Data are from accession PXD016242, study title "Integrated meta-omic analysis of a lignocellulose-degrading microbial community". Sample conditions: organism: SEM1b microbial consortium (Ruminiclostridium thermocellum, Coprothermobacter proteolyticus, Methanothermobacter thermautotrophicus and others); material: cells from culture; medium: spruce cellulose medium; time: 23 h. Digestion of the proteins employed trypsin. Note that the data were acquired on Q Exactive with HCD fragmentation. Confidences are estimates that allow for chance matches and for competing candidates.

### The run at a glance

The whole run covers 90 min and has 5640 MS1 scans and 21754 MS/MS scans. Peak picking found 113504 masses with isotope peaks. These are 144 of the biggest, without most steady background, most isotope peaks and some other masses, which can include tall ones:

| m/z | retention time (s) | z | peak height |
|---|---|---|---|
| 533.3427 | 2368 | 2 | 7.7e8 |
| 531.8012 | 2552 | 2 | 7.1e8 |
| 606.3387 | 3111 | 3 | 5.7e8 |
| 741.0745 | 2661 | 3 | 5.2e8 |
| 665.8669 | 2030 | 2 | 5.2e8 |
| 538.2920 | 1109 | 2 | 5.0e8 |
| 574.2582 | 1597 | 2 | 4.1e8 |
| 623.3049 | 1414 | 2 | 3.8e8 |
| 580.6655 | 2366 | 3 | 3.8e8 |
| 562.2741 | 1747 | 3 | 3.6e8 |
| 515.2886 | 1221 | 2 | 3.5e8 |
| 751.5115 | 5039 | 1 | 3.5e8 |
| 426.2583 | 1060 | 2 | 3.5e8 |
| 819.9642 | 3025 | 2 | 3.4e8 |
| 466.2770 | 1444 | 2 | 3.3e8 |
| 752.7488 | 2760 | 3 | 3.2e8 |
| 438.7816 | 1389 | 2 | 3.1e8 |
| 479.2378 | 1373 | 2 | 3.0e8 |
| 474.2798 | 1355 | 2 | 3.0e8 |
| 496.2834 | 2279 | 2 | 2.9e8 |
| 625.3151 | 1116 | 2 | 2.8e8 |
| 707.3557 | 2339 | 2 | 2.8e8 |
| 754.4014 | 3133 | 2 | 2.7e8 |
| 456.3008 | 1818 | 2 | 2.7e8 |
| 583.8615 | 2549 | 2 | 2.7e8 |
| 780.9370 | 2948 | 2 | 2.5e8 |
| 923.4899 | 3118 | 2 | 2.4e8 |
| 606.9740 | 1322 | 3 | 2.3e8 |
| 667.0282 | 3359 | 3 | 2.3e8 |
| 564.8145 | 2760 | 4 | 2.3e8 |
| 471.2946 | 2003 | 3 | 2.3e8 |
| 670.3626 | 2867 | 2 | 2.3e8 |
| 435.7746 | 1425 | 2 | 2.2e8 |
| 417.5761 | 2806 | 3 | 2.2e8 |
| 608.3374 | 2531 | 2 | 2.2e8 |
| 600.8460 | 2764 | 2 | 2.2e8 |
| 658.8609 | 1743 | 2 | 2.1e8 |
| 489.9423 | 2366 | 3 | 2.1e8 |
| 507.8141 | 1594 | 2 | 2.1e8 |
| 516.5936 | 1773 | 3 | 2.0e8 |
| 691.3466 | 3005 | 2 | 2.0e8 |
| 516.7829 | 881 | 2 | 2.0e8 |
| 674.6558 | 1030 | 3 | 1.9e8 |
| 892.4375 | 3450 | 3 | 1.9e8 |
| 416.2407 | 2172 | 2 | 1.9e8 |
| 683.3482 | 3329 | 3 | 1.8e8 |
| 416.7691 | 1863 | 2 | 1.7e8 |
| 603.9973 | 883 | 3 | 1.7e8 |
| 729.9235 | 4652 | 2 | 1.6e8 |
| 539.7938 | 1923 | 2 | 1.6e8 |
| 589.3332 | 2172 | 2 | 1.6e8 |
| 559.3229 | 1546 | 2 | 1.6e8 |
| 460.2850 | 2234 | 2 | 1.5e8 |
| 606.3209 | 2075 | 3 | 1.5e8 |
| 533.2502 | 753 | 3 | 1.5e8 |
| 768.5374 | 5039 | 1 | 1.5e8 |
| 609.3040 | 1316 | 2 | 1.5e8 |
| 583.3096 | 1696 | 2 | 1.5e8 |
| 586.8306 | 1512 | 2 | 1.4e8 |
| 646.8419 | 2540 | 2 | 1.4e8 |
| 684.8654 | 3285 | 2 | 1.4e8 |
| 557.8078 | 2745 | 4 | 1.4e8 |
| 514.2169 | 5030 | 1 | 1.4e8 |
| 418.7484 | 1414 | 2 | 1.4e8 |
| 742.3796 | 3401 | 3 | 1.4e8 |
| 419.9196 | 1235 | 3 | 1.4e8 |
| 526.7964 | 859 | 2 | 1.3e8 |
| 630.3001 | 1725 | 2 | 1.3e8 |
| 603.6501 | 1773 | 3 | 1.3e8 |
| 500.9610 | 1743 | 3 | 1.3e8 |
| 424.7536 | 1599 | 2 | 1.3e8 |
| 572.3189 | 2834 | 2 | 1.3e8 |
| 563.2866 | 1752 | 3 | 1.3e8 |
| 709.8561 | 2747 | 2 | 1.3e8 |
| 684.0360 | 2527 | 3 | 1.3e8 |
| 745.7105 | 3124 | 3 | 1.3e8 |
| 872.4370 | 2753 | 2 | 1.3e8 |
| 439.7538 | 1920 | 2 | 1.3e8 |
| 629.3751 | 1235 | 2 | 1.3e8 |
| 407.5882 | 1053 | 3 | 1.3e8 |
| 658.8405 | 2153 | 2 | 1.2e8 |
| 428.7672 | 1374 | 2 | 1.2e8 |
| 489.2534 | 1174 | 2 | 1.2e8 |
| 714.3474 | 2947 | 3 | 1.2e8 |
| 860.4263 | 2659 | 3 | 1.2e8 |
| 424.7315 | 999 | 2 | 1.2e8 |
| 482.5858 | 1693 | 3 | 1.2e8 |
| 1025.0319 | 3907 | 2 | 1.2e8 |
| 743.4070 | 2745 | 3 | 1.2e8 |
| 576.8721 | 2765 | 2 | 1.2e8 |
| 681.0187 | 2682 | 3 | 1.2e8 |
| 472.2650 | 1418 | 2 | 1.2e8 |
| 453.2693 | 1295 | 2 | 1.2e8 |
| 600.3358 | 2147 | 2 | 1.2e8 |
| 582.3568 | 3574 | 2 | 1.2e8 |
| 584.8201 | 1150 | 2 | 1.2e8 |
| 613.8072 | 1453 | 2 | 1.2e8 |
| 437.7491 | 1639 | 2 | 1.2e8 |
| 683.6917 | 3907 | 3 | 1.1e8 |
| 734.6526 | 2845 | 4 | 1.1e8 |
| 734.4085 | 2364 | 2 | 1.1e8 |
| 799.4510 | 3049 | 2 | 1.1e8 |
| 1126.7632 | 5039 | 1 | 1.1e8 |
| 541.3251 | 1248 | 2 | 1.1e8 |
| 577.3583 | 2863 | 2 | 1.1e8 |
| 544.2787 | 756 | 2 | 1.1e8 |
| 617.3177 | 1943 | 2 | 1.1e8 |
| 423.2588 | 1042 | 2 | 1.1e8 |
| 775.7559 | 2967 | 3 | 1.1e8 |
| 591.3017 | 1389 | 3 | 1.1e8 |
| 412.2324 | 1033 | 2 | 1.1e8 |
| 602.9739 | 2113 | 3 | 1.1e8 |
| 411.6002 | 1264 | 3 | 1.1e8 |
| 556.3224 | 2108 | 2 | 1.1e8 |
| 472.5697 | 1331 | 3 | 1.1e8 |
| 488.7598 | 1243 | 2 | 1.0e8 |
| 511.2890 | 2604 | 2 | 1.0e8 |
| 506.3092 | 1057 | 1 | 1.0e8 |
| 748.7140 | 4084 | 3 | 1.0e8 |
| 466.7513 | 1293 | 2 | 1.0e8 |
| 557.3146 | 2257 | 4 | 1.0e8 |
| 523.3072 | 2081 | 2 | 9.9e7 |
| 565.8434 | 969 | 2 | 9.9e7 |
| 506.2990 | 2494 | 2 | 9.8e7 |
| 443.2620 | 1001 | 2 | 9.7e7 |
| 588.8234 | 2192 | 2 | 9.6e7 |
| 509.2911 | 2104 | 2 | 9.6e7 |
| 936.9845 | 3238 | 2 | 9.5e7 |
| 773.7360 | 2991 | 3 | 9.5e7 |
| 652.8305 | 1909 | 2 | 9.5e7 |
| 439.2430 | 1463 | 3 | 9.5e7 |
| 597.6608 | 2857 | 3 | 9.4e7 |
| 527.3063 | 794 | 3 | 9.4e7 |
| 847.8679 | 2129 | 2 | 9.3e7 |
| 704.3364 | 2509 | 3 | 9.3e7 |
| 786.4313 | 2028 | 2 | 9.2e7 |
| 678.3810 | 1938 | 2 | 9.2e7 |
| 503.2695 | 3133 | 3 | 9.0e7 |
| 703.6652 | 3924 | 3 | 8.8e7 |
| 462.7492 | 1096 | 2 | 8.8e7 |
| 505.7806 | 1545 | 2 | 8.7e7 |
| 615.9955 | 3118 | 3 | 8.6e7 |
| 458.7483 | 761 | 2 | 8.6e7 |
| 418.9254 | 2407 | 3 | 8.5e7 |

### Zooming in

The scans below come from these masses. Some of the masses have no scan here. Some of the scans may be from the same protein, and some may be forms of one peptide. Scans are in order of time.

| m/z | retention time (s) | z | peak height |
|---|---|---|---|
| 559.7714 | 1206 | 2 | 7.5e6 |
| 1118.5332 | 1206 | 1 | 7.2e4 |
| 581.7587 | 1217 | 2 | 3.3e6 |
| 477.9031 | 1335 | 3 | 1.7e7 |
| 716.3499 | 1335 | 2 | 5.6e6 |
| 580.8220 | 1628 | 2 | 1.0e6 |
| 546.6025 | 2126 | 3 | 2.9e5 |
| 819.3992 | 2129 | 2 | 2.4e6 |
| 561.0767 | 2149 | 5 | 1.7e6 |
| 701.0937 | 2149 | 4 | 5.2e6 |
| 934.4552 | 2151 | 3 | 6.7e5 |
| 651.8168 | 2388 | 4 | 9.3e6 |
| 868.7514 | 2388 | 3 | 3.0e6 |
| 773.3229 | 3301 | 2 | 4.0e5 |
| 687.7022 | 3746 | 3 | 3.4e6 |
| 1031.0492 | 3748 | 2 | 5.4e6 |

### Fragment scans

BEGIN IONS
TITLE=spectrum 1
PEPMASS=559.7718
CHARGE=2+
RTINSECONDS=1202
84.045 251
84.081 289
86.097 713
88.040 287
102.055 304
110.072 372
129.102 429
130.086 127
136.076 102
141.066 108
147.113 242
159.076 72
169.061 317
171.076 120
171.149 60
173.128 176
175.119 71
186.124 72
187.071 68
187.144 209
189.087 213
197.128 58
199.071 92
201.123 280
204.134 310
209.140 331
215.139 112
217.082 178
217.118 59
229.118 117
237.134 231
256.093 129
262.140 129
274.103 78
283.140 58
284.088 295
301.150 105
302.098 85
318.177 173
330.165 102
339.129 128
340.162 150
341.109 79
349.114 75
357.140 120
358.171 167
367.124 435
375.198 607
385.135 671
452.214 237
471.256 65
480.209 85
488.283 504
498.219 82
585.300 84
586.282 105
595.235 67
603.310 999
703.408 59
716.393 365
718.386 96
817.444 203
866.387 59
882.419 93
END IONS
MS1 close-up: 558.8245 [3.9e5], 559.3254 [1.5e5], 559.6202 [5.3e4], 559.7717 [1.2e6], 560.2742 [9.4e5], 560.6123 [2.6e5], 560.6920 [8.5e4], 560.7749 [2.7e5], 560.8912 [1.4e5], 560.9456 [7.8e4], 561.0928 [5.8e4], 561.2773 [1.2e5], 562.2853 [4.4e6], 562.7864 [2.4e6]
What each peak is: 147.113 is y1 +K, 204.134 is y2 +G, 318.177 is y3 +N, 375.198 is y4 +G, 488.283 is y5 +L, 603.310 is y6 +D, 716.393 is y7 +L, 817.444 is y8 +T, 187.071 is b2 +EG, 302.098 is b3 +D, 129.102 is y1-H2O, 130.086 is y1-NH3, 186.124 is y2-H2O, 301.150 is y3-NH3, 358.171 is y4-NH3, 471.256 is y5-NH3, 585.300 is y6-H2O, 586.282 is y6-NH3, 169.061 is b2-H2O, 284.088 is b3-H2O, 385.135 is b4-H2O, 498.219 is b5-H2O, 102.055 is a1, 159.076 is a2, 274.103 is a3, 187.144 is TL-CO internal, 189.087 is DT-CO internal, 197.128 is TL-H2O internal, 199.071 is DT-H2O internal, 201.123 is LD-CO internal, 215.139 is TL internal, 217.082 is DT internal, 229.118 is LD internal, 330.165 is DTL internal, 84.045 is immonium E-H2O, 84.081 is immonium K-NH3, 86.097 is immonium L/I, 88.040 is immonium D
ID: EGDTLDLGNGK
Match confidence: very strong

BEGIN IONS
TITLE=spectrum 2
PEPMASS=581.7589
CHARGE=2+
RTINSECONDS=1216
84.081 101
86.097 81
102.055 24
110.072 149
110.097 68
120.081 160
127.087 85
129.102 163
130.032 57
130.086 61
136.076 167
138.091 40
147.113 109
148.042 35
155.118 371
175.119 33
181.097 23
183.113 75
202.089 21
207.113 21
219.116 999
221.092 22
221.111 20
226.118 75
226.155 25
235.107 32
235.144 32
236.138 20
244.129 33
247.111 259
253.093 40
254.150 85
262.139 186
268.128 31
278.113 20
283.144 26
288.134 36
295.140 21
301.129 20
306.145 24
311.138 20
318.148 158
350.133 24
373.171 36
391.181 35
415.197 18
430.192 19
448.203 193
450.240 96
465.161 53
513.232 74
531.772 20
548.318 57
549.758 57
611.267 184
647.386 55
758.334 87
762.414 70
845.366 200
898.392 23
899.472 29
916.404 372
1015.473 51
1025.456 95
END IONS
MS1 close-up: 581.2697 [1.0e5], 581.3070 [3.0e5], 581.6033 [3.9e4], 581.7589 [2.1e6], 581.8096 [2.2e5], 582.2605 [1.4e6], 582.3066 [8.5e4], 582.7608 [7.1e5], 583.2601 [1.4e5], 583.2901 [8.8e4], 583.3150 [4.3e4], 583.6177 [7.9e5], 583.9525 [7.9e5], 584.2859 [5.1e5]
What each peak is: 147.113 is y1 +K, 262.139 is y2 +D, 391.181 is y3 +E, 448.203 is y4 +G, 611.267 is y5 +Y, 758.334 is y6 +F, 845.366 is y7 +S, 916.404 is y8 +A, 1015.473 is y9 +V, 247.111 is b2 +M(ox)V, 318.148 is b3 +A, 129.102 is y1-H2O, 130.086 is y1-NH3, 244.129 is y2-H2O, 373.171 is y3-H2O, 430.192 is y4-H2O, 898.392 is y8-H2O, 183.113 is b2-CH4SO, 254.150 is b3-CH4SO, 219.116 is a2, 549.758 is precursor-CH4SO²⁺, 207.113 is SF-CO internal, 221.092 is YG internal, 235.107 is SF internal, 283.144 is FY-CO internal, 288.134 is ASF-H2O internal, 306.145 is ASF internal, 311.138 is FY internal, 350.133 is YGE internal, 465.161 is YGED internal, 84.081 is immonium K-NH3, 102.055 is immonium E, 120.081 is immonium F, 136.076 is immonium Y
ID: M(ox)VASFYGEDK
Match confidence: very strong

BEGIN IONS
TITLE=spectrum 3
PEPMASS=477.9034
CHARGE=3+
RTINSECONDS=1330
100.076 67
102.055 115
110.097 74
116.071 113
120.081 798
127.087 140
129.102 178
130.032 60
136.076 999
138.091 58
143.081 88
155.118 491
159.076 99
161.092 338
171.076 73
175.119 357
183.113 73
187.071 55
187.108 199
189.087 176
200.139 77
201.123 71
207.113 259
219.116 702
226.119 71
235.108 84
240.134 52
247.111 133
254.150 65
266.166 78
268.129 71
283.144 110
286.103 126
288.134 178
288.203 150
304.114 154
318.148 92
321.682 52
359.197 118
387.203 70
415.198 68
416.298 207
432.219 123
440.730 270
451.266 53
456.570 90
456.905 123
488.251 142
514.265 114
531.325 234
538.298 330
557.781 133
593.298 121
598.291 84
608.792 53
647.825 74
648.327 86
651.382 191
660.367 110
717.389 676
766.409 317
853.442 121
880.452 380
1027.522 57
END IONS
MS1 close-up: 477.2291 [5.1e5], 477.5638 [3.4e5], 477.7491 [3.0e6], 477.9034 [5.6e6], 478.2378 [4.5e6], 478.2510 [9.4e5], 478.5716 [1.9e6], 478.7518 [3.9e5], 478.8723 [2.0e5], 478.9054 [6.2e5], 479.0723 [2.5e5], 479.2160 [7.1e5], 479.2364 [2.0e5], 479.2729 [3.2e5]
Compared with scan 2, this peptide measures about 269.19 Da heavier. The peaks in common include scan 2's b2 and b3. Shifted by that mass: that scan's y1 to 416.298 (y3 here), y2 to 531.325 (y4 here), y3 to 660.367 (y5 here), y4 to 717.389 (y6 here), y5 to 880.452 (y7 here).
What each peak is: 175.119 is y1 +R, 288.203 is y2 +I, 416.298 is y3 +K, 531.325 is y4 +D, 266.166 is y4²⁺, 660.367 is y5 +E, 717.389 is y6 +G, 359.197 is y6²⁺, 880.452 is y7 +Y, 440.730 is y7²⁺, 1027.522 is y8 +F, 514.265 is y8²⁺, 557.781 is y9²⁺ +S, 593.298 is y10²⁺ +A, 247.111 is b2 +M(ox)V, 318.148 is b3 +A, 200.139 is y3-NH3²⁺, 321.682 is y5-H2O²⁺, 432.219 is y7-NH3²⁺, 183.113 is b2-CH4SO, 254.150 is b3-CH4SO, 488.251 is b5-CH4SO, 219.116 is a2, 456.570 is precursor-CH4SO³⁺, 159.076 is AS internal, 187.071 is GE internal, 207.113 is SF-CO internal, 235.108 is SF internal, 102.055 is immonium E, 120.081 is immonium F, 136.076 is immonium Y, 456.905 is precursor-CH4SO³⁺ M+1
ID: M(ox)VASFYGEDKIR
Match confidence: very strong

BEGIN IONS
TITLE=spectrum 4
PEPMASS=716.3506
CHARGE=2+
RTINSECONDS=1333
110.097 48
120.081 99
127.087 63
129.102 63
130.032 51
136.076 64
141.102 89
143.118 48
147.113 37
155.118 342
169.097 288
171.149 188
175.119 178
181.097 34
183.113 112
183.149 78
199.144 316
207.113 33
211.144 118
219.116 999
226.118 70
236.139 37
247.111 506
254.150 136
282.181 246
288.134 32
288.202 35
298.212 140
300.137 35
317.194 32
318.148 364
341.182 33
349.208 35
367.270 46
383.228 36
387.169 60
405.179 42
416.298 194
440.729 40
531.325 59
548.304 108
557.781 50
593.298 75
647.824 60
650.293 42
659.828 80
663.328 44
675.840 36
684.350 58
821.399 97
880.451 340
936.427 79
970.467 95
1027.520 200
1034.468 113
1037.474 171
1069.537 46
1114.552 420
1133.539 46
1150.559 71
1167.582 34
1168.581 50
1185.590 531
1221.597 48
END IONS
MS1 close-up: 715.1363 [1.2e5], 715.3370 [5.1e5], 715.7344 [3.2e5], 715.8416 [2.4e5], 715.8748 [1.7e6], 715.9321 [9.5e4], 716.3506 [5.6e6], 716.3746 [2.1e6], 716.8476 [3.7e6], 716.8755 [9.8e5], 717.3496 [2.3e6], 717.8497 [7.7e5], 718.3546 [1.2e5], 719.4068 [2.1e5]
The same neutral mass as scan 3, in a different charge state and at about the same time. Recurring here: that scan's y2, y3, y4, y7, y7²⁺, y8, y9²⁺ and y10²⁺.
What each peak is: 175.119 is y1 +R, 288.202 is y2 +I, 416.298 is y3 +K, 531.325 is y4 +D, 880.451 is y7 +YGE, 440.729 is y7²⁺, 1027.520 is y8 +F, 1114.552 is y9 +S, 557.781 is y9²⁺, 1185.590 is y10 +A, 593.298 is y10²⁺, 247.111 is b2 +M(ox)V, 318.148 is b3 +A, 405.179 is b4 +S, 1167.582 is y10-H2O, 183.113 is b2-CH4SO, 254.150 is b3-CH4SO, 300.137 is b3-H2O, 341.182 is b4-CH4SO, 387.169 is b4-H2O, 219.116 is a2, 684.350 is precursor-CH4SO²⁺, 120.081 is immonium F, 136.076 is immonium Y
ID: M(ox)VASFYGEDKIR
Match confidence: very strong
Likely also present: VVVVGGGNVAM(ox)DAAR [z=2] - 199.144 is b2, 298.212 is b3, 317.194 is y3, 650.293 is y6, 1034.468 is y11, 1133.539 is y12

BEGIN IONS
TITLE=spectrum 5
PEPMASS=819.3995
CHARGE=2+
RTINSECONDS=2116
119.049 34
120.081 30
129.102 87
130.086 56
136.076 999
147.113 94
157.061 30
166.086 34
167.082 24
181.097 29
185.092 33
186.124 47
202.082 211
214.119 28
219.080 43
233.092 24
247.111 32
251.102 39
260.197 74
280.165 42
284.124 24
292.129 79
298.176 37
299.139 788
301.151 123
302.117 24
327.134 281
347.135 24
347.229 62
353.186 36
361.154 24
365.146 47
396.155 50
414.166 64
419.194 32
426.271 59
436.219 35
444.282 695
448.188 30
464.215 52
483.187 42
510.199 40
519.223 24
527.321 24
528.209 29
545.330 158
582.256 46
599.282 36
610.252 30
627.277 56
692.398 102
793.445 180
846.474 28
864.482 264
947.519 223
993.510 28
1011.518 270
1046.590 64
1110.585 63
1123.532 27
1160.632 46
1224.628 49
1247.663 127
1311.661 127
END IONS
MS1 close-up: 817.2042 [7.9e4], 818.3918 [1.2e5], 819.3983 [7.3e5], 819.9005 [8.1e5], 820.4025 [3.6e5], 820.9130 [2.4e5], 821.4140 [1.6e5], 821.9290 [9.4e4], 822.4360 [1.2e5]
What each peak is: 147.113 is y1 +K, 260.197 is y2 +L, 347.229 is y3 +S, 444.282 is y4 +P, 545.330 is y5 +T, 692.398 is y6 +F, 793.445 is y7 +T, 864.482 is y8 +A, 1011.518 is y9 +M(ox), 1110.585 is y10 +V, 1224.628 is y11 +N, 1311.661 is y12 +S, 327.134 is b2 +YY, 414.166 is b3 +S, 528.209 is b4 +N, 627.277 is b5 +V, 129.102 is y1-H2O, 130.086 is y1-NH3, 426.271 is y4-H2O, 527.321 is y5-H2O, 846.474 is y8-H2O, 947.519 is y9-CH4SO, 993.510 is y9-H2O, 1046.590 is y10-CH4SO, 1160.632 is y11-CH4SO, 1247.663 is y12-CH4SO, 396.155 is b3-H2O, 510.199 is b4-H2O, 610.252 is b5-NH3, 299.139 is a2, 599.282 is a5, 167.082 is PS-H2O internal, 185.092 is PS internal, 186.124 is NV-CO internal, 202.082 is SN internal, 214.119 is NV internal, 219.080 is M(ox)A internal, 233.092 is YS-H2O internal, 247.111 is VM(ox) internal, 251.102 is YS internal, 280.165 is PSL-H2O internal, 298.176 is PSL internal, 301.151 is SNV internal, 347.135 is YSN-H2O internal, 361.154 is NVM(ox) internal, 365.146 is YSN internal, 419.194 is VM(ox)AT internal, 448.188 is SNVM(ox) internal, 464.215 is YSNV internal, 120.081 is immonium F, 136.076 is immonium Y
ID: YYSNVM(ox)ATFTPSLK
Match confidence: very strong

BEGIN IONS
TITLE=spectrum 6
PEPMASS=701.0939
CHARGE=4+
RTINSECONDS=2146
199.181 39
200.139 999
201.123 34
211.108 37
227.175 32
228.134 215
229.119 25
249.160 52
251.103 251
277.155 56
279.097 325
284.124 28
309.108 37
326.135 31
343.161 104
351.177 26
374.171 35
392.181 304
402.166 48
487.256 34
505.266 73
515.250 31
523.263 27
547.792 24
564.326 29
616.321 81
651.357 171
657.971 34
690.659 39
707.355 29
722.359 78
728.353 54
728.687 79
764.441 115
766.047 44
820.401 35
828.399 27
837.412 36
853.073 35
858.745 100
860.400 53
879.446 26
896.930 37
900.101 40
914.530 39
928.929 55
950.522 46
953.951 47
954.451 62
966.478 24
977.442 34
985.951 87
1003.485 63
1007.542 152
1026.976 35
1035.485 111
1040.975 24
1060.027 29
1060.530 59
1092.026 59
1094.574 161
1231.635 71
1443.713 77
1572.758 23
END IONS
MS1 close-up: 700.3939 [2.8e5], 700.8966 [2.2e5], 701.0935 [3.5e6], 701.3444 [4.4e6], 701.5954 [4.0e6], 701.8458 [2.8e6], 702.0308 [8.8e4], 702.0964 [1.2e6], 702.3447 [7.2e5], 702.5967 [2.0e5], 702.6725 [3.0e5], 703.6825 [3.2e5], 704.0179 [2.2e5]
What each peak is: 564.326 is y4, 651.357 is y5 +S, 764.441 is y6 +I, 950.522 is y7 +W, 1007.542 is y8 +G, 1094.574 is y9 +S, 547.792 is y9²⁺, 1231.635 is y10 +H, 616.321 is y10²⁺, 1443.713 is y12 +PD, 722.359 is y12²⁺, 1572.758 is y13 +E, 860.400 is y14²⁺ +M(ox), 928.929 is y15²⁺ +H, 985.951 is y16²⁺ +N, 1035.485 is y17²⁺ +V, 690.659 is y17³⁺, 1092.026 is y18²⁺ +I, 766.047 is y19³⁺ +L, 820.401 is y20³⁺ +Y, 858.745 is y21³⁺ +D, 228.134 is b2 +NI, 343.161 is b3 +D, 728.353 is b12²⁺, 828.399 is y14-CH4SO²⁺, 896.930 is y15-CH4SO²⁺, 953.951 is y16-CH4SO²⁺, 977.442 is y16-NH3²⁺, 1003.485 is y17-CH4SO²⁺, 1026.976 is y17-NH3²⁺, 1060.027 is y18-CH4SO²⁺, 211.108 is b2-NH3, 326.135 is b3-NH3, 200.139 is a2, 199.181 is LI-CO internal, 201.123 is IS internal, 227.175 is LI internal, 229.119 is ID internal, 249.160 is YL-CO internal, 251.103 is DY-CO internal, 277.155 is YL internal, 279.097 is DY internal, 351.177 is VNH internal, 392.181 is IDY internal, 505.266 is IDYL internal, 954.451 is y16-CH4SO²⁺ M+1, 1060.530 is y18-CH4SO²⁺ M+1
ID: NIDYLIVNHM(ox)EPDHSGWISNFRK
Match confidence: very strong

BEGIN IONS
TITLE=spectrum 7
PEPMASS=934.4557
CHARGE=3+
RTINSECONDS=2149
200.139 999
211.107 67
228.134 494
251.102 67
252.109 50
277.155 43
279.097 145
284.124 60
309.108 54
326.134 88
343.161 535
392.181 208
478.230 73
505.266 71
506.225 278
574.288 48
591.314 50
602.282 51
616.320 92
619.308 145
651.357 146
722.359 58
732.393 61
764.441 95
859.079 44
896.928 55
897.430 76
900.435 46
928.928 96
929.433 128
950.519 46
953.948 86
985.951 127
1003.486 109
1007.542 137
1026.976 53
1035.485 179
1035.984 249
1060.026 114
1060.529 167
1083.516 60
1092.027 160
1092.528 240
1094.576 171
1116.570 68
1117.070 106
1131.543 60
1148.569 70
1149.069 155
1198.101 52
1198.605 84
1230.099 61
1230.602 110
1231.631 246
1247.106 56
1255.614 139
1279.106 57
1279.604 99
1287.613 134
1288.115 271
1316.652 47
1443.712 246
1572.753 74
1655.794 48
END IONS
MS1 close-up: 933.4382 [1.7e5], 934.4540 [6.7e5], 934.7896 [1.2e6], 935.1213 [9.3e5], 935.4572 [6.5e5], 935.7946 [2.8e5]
Same neutral mass as scan 6, in a different charge state and at about the same time. Recurring here: that scan's y10²⁺, y12, y12²⁺, y13, y15²⁺, y16²⁺, y17²⁺ and y18²⁺.
What each peak is: 651.357 is y5, 764.441 is y6 +I, 950.519 is y7 +W, 1007.542 is y8 +G, 1094.576 is y9 +S, 1231.631 is y10 +H, 616.320 is y10²⁺, 1443.712 is y12 +PD, 722.359 is y12²⁺, 1572.753 is y13 +E, 928.928 is y15²⁺ +HM(ox), 985.951 is y16²⁺ +N, 1035.485 is y17²⁺ +V, 1092.027 is y18²⁺ +I, 1148.569 is y19²⁺ +L, 1230.099 is y20²⁺ +Y, 1287.613 is y21²⁺ +D, 228.134 is b2 +NI, 343.161 is b3 +D, 506.225 is b4 +Y, 619.308 is b5 +L, 732.393 is b6 +I, 1655.794 is y14-CH4SO, 896.928 is y15-CH4SO²⁺, 953.948 is y16-CH4SO²⁺, 1003.486 is y17-CH4SO²⁺, 1026.976 is y17-NH3²⁺, 1060.026 is y18-CH4SO²⁺, 1083.516 is y18-NH3²⁺, 1116.570 is y19-CH4SO²⁺, 1198.101 is y20-CH4SO²⁺, 1255.614 is y21-CH4SO²⁺, 1279.106 is y21-NH3²⁺, 211.107 is b2-NH3, 326.134 is b3-NH3, 602.282 is b5-NH3, 200.139 is a2, 478.230 is a4, 591.314 is a5, 251.102 is DY-CO internal, 252.109 is NH internal, 277.155 is YL internal, 279.097 is DY internal, 392.181 is IDY internal, 505.266 is IDYL internal, 897.430 is y15-CH4SO²⁺ M+1, 929.433 is y15²⁺ M+1, 1035.984 is y17²⁺ M+1, 1060.529 is y18-CH4SO²⁺ M+1, 1092.528 is y18²⁺ M+1, 1117.070 is y19-CH4SO²⁺ M+1, 1149.069 is y19²⁺ M+1, 1198.605 is y20-CH4SO²⁺ M+1, 1230.602 is y20²⁺ M+1, 1279.604 is y21-NH3²⁺ M+1, 1288.115 is y21²⁺ M+1
ID: NIDYLIVNHM(ox)EPDHSGWISNFRK
Match confidence: very strong

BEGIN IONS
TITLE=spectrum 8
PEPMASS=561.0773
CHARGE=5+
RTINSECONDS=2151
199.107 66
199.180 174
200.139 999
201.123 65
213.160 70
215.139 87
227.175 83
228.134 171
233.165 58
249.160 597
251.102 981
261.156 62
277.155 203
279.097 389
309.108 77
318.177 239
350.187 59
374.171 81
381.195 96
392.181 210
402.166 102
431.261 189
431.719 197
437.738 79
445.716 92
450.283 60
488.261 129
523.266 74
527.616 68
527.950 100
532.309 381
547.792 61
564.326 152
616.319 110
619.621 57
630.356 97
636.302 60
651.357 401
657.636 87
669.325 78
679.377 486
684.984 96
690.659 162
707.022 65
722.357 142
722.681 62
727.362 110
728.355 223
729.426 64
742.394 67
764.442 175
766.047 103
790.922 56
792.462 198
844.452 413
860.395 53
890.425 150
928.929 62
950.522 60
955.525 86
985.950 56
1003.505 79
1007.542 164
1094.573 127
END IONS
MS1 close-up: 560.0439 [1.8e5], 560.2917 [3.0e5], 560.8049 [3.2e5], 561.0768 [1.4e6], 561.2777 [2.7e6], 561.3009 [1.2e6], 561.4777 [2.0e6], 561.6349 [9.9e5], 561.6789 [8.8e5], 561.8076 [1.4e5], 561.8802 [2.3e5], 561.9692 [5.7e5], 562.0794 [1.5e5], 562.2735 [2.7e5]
The same neutral mass as scan 6, at another charge and at about the same time. The peaks in common include that scan's y9²⁺, y10²⁺, y12²⁺, y14²⁺, y15²⁺, y16²⁺, y17³⁺ and y19³⁺.
What each peak is: 450.283 is y3 +FRK, 564.326 is y4 +N, 651.357 is y5 +S, 764.442 is y6 +I, 950.522 is y7 +W, 1007.542 is y8 +G, 1094.573 is y9 +S, 547.792 is y9²⁺, 616.319 is y10²⁺ +H, 722.357 is y12²⁺ +PD, 860.395 is y14²⁺ +M(ox)E, 928.929 is y15²⁺ +H, 619.621 is y15³⁺, 985.950 is y16²⁺ +N, 657.636 is y16³⁺, 690.659 is y17³⁺ +V, 766.047 is y19³⁺ +LI, 228.134 is b2 +NI, 728.355 is b12²⁺, 200.139 is a2, 392.181 is IDY internal
ID: NIDYLIVNHM(ox)EPDHSGWISNFRK
Match confidence: very strong

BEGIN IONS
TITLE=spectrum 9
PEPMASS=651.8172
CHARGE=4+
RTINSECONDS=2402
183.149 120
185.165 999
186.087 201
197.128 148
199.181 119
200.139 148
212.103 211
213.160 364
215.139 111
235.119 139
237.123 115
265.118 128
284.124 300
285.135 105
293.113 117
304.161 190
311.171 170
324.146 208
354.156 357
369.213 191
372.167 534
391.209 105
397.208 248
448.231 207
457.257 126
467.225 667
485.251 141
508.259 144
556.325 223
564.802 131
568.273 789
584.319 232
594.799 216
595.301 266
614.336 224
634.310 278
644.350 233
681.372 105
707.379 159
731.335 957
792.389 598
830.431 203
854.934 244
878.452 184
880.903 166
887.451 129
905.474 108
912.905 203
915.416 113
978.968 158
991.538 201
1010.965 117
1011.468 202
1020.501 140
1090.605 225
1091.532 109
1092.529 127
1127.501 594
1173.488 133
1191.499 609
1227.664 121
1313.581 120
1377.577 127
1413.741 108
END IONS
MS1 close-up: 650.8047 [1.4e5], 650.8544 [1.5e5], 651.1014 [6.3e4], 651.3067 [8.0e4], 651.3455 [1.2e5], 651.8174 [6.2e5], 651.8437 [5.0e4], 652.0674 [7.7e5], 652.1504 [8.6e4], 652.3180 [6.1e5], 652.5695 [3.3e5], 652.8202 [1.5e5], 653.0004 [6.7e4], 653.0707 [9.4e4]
What each peak is: 304.161 is y2 +ER, 467.225 is y3 +Y, 568.273 is y4 +T, 731.335 is y5 +Y, 1191.499 is y9, 1377.577 is y10 +W, 912.905 is y14²⁺, 1010.965 is y16²⁺ +PV, 213.160 is b2 +VL, 584.319 is b5 +SFH, 681.372 is b6 +P, 991.538 is b9 +VPN, 1090.605 is b10 +V, 1227.664 is b11 +H, 614.336 is b11²⁺, 1413.741 is b12 +W, 707.379 is b12²⁺, 915.416 is y7-CH4SO, 1127.501 is y9-CH4SO, 1173.488 is y9-H2O, 1313.581 is y10-CH4SO, 880.903 is y14-CH4SO²⁺, 978.968 is y16-CH4SO²⁺, 854.934 is b15-H2O²⁺, 185.165 is a2, 556.325 is a5, 197.128 is PV internal, 212.103 is PN internal, 235.119 is HP internal, 237.123 is YT-CO internal, 265.118 is YT internal, 285.135 is FH internal, 293.113 is YE internal, 311.171 is VPN internal, 324.146 is HW internal, 354.156 is SFH-H2O internal, 372.167 is SFH internal, 448.231 is PNVH internal, 485.251 is LSFH internal, 634.310 is PNVHW internal, 644.350 is PVPNVH internal, 1011.468 is y16²⁺ M+1
ID: VLSFHPVPNVHWPDTM(ox)YTYER
Match confidence: very strong

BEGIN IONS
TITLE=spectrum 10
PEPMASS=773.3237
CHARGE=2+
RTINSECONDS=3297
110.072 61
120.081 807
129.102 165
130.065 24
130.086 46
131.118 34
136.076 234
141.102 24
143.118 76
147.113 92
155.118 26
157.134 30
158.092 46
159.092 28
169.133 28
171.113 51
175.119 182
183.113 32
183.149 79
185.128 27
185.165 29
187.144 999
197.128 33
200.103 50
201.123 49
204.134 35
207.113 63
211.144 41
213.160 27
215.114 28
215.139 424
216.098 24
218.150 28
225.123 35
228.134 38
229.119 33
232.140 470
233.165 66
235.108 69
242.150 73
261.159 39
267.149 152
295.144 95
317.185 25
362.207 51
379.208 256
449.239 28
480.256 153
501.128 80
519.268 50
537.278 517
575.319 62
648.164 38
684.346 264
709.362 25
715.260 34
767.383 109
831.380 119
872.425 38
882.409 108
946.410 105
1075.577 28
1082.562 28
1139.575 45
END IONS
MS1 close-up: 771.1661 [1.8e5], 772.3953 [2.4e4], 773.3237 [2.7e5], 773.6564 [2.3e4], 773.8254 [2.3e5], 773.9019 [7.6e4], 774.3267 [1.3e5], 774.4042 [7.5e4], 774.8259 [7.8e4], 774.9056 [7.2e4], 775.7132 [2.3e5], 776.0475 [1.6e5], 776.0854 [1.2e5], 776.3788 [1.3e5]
What each peak is: 175.119 is y1 +R, 232.140 is y2 +G, 379.208 is y3 +F, 480.256 is y4 +T, 537.278 is y5 +G, 684.346 is y6 +F, 831.380 is y7 +M(ox), 946.410 is y8 +D, 215.139 is b2 +TL, 362.207 is b3 +F, 449.239 is b4 +S, 715.260 is b6 +C(triox)D, 158.092 is y1-NH3, 215.114 is y2-NH3, 519.268 is y5-H2O, 767.383 is y7-CH4SO, 882.409 is y8-CH4SO, 197.128 is b2-H2O, 187.144 is a2, 207.113 is FS-CO internal, 233.165 is LF-CO internal, 235.108 is FS internal, 261.159 is LF internal, 501.128 is FSC(triox)D internal, 120.081 is immonium F
ID: TLFSC(triox)DM(ox)FGTFGR
Match confidence: strong

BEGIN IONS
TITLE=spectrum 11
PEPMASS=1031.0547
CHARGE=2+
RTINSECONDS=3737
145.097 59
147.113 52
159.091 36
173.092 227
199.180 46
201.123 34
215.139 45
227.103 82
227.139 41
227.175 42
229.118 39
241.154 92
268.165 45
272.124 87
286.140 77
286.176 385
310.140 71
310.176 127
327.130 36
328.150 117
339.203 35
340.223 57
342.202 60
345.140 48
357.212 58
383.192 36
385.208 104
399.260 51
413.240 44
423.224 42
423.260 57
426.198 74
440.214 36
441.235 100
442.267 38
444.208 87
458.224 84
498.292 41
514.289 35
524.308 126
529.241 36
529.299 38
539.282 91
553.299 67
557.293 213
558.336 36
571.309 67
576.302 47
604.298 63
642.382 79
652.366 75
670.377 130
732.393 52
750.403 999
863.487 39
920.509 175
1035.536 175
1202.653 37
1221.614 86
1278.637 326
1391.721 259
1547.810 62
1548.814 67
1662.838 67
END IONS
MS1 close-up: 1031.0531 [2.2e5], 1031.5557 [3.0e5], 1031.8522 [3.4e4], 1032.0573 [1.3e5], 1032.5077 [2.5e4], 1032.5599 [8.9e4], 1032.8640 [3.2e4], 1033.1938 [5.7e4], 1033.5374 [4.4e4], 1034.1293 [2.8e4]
What each peak is: 147.113 is y1 +K, 310.176 is y2 +Y, 423.260 is y3 +L, 524.308 is y4 +T, 750.403 is y6 +PE, 863.487 is y7 +I, 920.509 is y8 +G, 1035.536 is y9 +D, 1221.614 is y10 +W, 1278.637 is y11 +G, 1391.721 is y12 +I, 1547.810 is y14 +GV, 1662.838 is y15 +D, 173.092 is b2 +TA, 286.176 is b3 +I, 399.260 is b4 +I, 514.289 is b5 +D, 571.309 is b6 +G, 670.377 is b7 +V, 732.393 is y6-H2O, 268.165 is b3-H2O, 553.299 is b6-H2O, 652.366 is b7-H2O, 145.097 is a2, 642.382 is a7, 199.180 is II-CO internal, 201.123 is ID-CO internal, 215.139 is TL internal, 227.103 is PE internal, 227.175 is II internal, 229.118 is ID internal, 272.124 is DGV internal, 286.140 is IDG internal, 310.140 is PET-H2O internal, 328.150 is PET internal, 342.202 is IID internal, 383.192 is DGIP internal, 385.208 is IDGV internal, 413.240 is AIID internal, 441.235 is IPET internal, 604.298 is PETLY internal, 159.091 is immonium W, 1548.814 is y14 M+1
ID: TAIIDGVIGWDGIPETLYK
Match confidence: very strong

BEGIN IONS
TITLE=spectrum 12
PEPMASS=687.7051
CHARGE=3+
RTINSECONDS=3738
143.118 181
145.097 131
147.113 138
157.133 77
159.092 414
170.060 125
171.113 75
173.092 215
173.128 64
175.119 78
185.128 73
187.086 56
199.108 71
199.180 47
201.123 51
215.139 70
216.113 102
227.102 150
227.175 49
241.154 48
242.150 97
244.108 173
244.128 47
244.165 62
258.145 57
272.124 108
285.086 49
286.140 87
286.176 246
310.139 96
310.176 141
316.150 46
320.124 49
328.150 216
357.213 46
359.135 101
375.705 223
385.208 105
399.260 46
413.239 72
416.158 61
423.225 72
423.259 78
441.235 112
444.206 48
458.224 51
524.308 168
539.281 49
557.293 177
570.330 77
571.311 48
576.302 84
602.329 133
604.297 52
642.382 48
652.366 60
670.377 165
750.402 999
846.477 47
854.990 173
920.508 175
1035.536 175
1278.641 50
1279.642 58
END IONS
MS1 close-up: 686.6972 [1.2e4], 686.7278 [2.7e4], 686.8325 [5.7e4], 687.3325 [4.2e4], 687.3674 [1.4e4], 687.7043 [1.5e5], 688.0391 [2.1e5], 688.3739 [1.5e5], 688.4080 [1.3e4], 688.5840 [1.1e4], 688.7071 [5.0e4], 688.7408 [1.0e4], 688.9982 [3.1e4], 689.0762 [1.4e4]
The same neutral mass as scan 11, in a different charge state and at about the same time. Recurring here: scan 11's y1, y2, y3, y4, y6, y8, y9 and y11.
What each peak is: 147.113 is y1 +K, 310.176 is y2 +Y, 423.259 is y3 +L, 524.308 is y4 +T, 750.402 is y6 +PE, 375.705 is y6²⁺, 920.508 is y8 +GI, 1035.536 is y9 +D, 1278.641 is y11 +GW, 173.092 is b2 +TA, 286.176 is b3 +I, 399.260 is b4 +I, 571.311 is b6 +DG, 670.377 is b7 +V, 652.366 is b7-H2O, 145.097 is a2, 642.382 is a7, 143.118 is IG-CO internal, 157.133 is AI-CO internal, 171.113 is IG internal, 185.128 is AI internal, 199.108 is PE-CO internal, 199.180 is II-CO internal, 215.139 is TL internal, 216.113 is GW-CO internal, 227.102 is PE internal, 227.175 is II internal, 244.108 is GW internal, 272.124 is DGV internal, 286.140 is IDG internal, 310.139 is PET-H2O internal, 328.150 is PET internal, 359.135 is GWD internal, 385.208 is IDGV internal, 413.239 is AIID internal, 416.158 is GWDG internal, 441.235 is IPET internal, 604.297 is PETLY internal, 159.092 is immonium W, 1279.642 is y11 M+1
ID: TAIIDGVIGWDGIPETLYK
Match confidence: very strong

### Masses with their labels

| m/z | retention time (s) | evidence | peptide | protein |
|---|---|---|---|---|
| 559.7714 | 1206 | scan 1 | EGDTLDLGNGK | Beta-lactamase domain protein (A3DFI5) |
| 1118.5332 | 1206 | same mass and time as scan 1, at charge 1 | EGDTLDLGNGK | Beta-lactamase domain protein (A3DFI5) |
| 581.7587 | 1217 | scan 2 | M(ox)VASFYGEDK | Beta-lactamase domain protein (A3DFI5) |
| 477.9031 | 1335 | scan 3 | M(ox)VASFYGEDKIR | Beta-lactamase domain protein (A3DFI5) |
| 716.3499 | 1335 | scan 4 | M(ox)VASFYGEDKIR | Beta-lactamase domain protein (A3DFI5) |
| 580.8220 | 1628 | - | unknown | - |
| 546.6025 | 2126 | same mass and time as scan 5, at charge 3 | YYSNVM(ox)ATFTPSLK | Beta-lactamase domain protein (A3DFI5) |
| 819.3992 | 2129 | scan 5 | YYSNVM(ox)ATFTPSLK | Beta-lactamase domain protein (A3DFI5) |
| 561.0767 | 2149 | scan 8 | NIDYLIVNHM(ox)EPDHSGWISNFRK | Beta-lactamase domain protein (A3DFI5) |
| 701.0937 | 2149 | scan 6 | NIDYLIVNHM(ox)EPDHSGWISNFRK | Beta-lactamase domain protein (A3DFI5) |
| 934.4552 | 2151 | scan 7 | NIDYLIVNHM(ox)EPDHSGWISNFRK | Beta-lactamase domain protein (A3DFI5) |
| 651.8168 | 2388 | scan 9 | VLSFHPVPNVHWPDTM(ox)YTYER | Beta-lactamase domain protein (A3DFI5) |
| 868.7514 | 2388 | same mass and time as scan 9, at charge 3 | VLSFHPVPNVHWPDTM(ox)YTYER | Beta-lactamase domain protein (A3DFI5) |
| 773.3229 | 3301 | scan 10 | TLFSC(triox)DM(ox)FGTFGR | Beta-lactamase domain protein (A3DFI5) |
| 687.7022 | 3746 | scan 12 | TAIIDGVIGWDGIPETLYK | Beta-lactamase domain protein (A3DFI5) |
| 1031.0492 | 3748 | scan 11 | TAIIDGVIGWDGIPETLYK | Beta-lactamase domain protein (A3DFI5) |

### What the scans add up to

- Scans 1, 2, 3, 4, 5, 6, 7, 8, 9, 10, 11 and 12: 8 peptides of Beta-lactamase domain protein (Cthe_1485, A3DFI5, Acetivibrio thermocellus). These scans cover residues 54-72, 83-105, 121-132, 136-167, 171-183 and 208-221 of its 417 residues.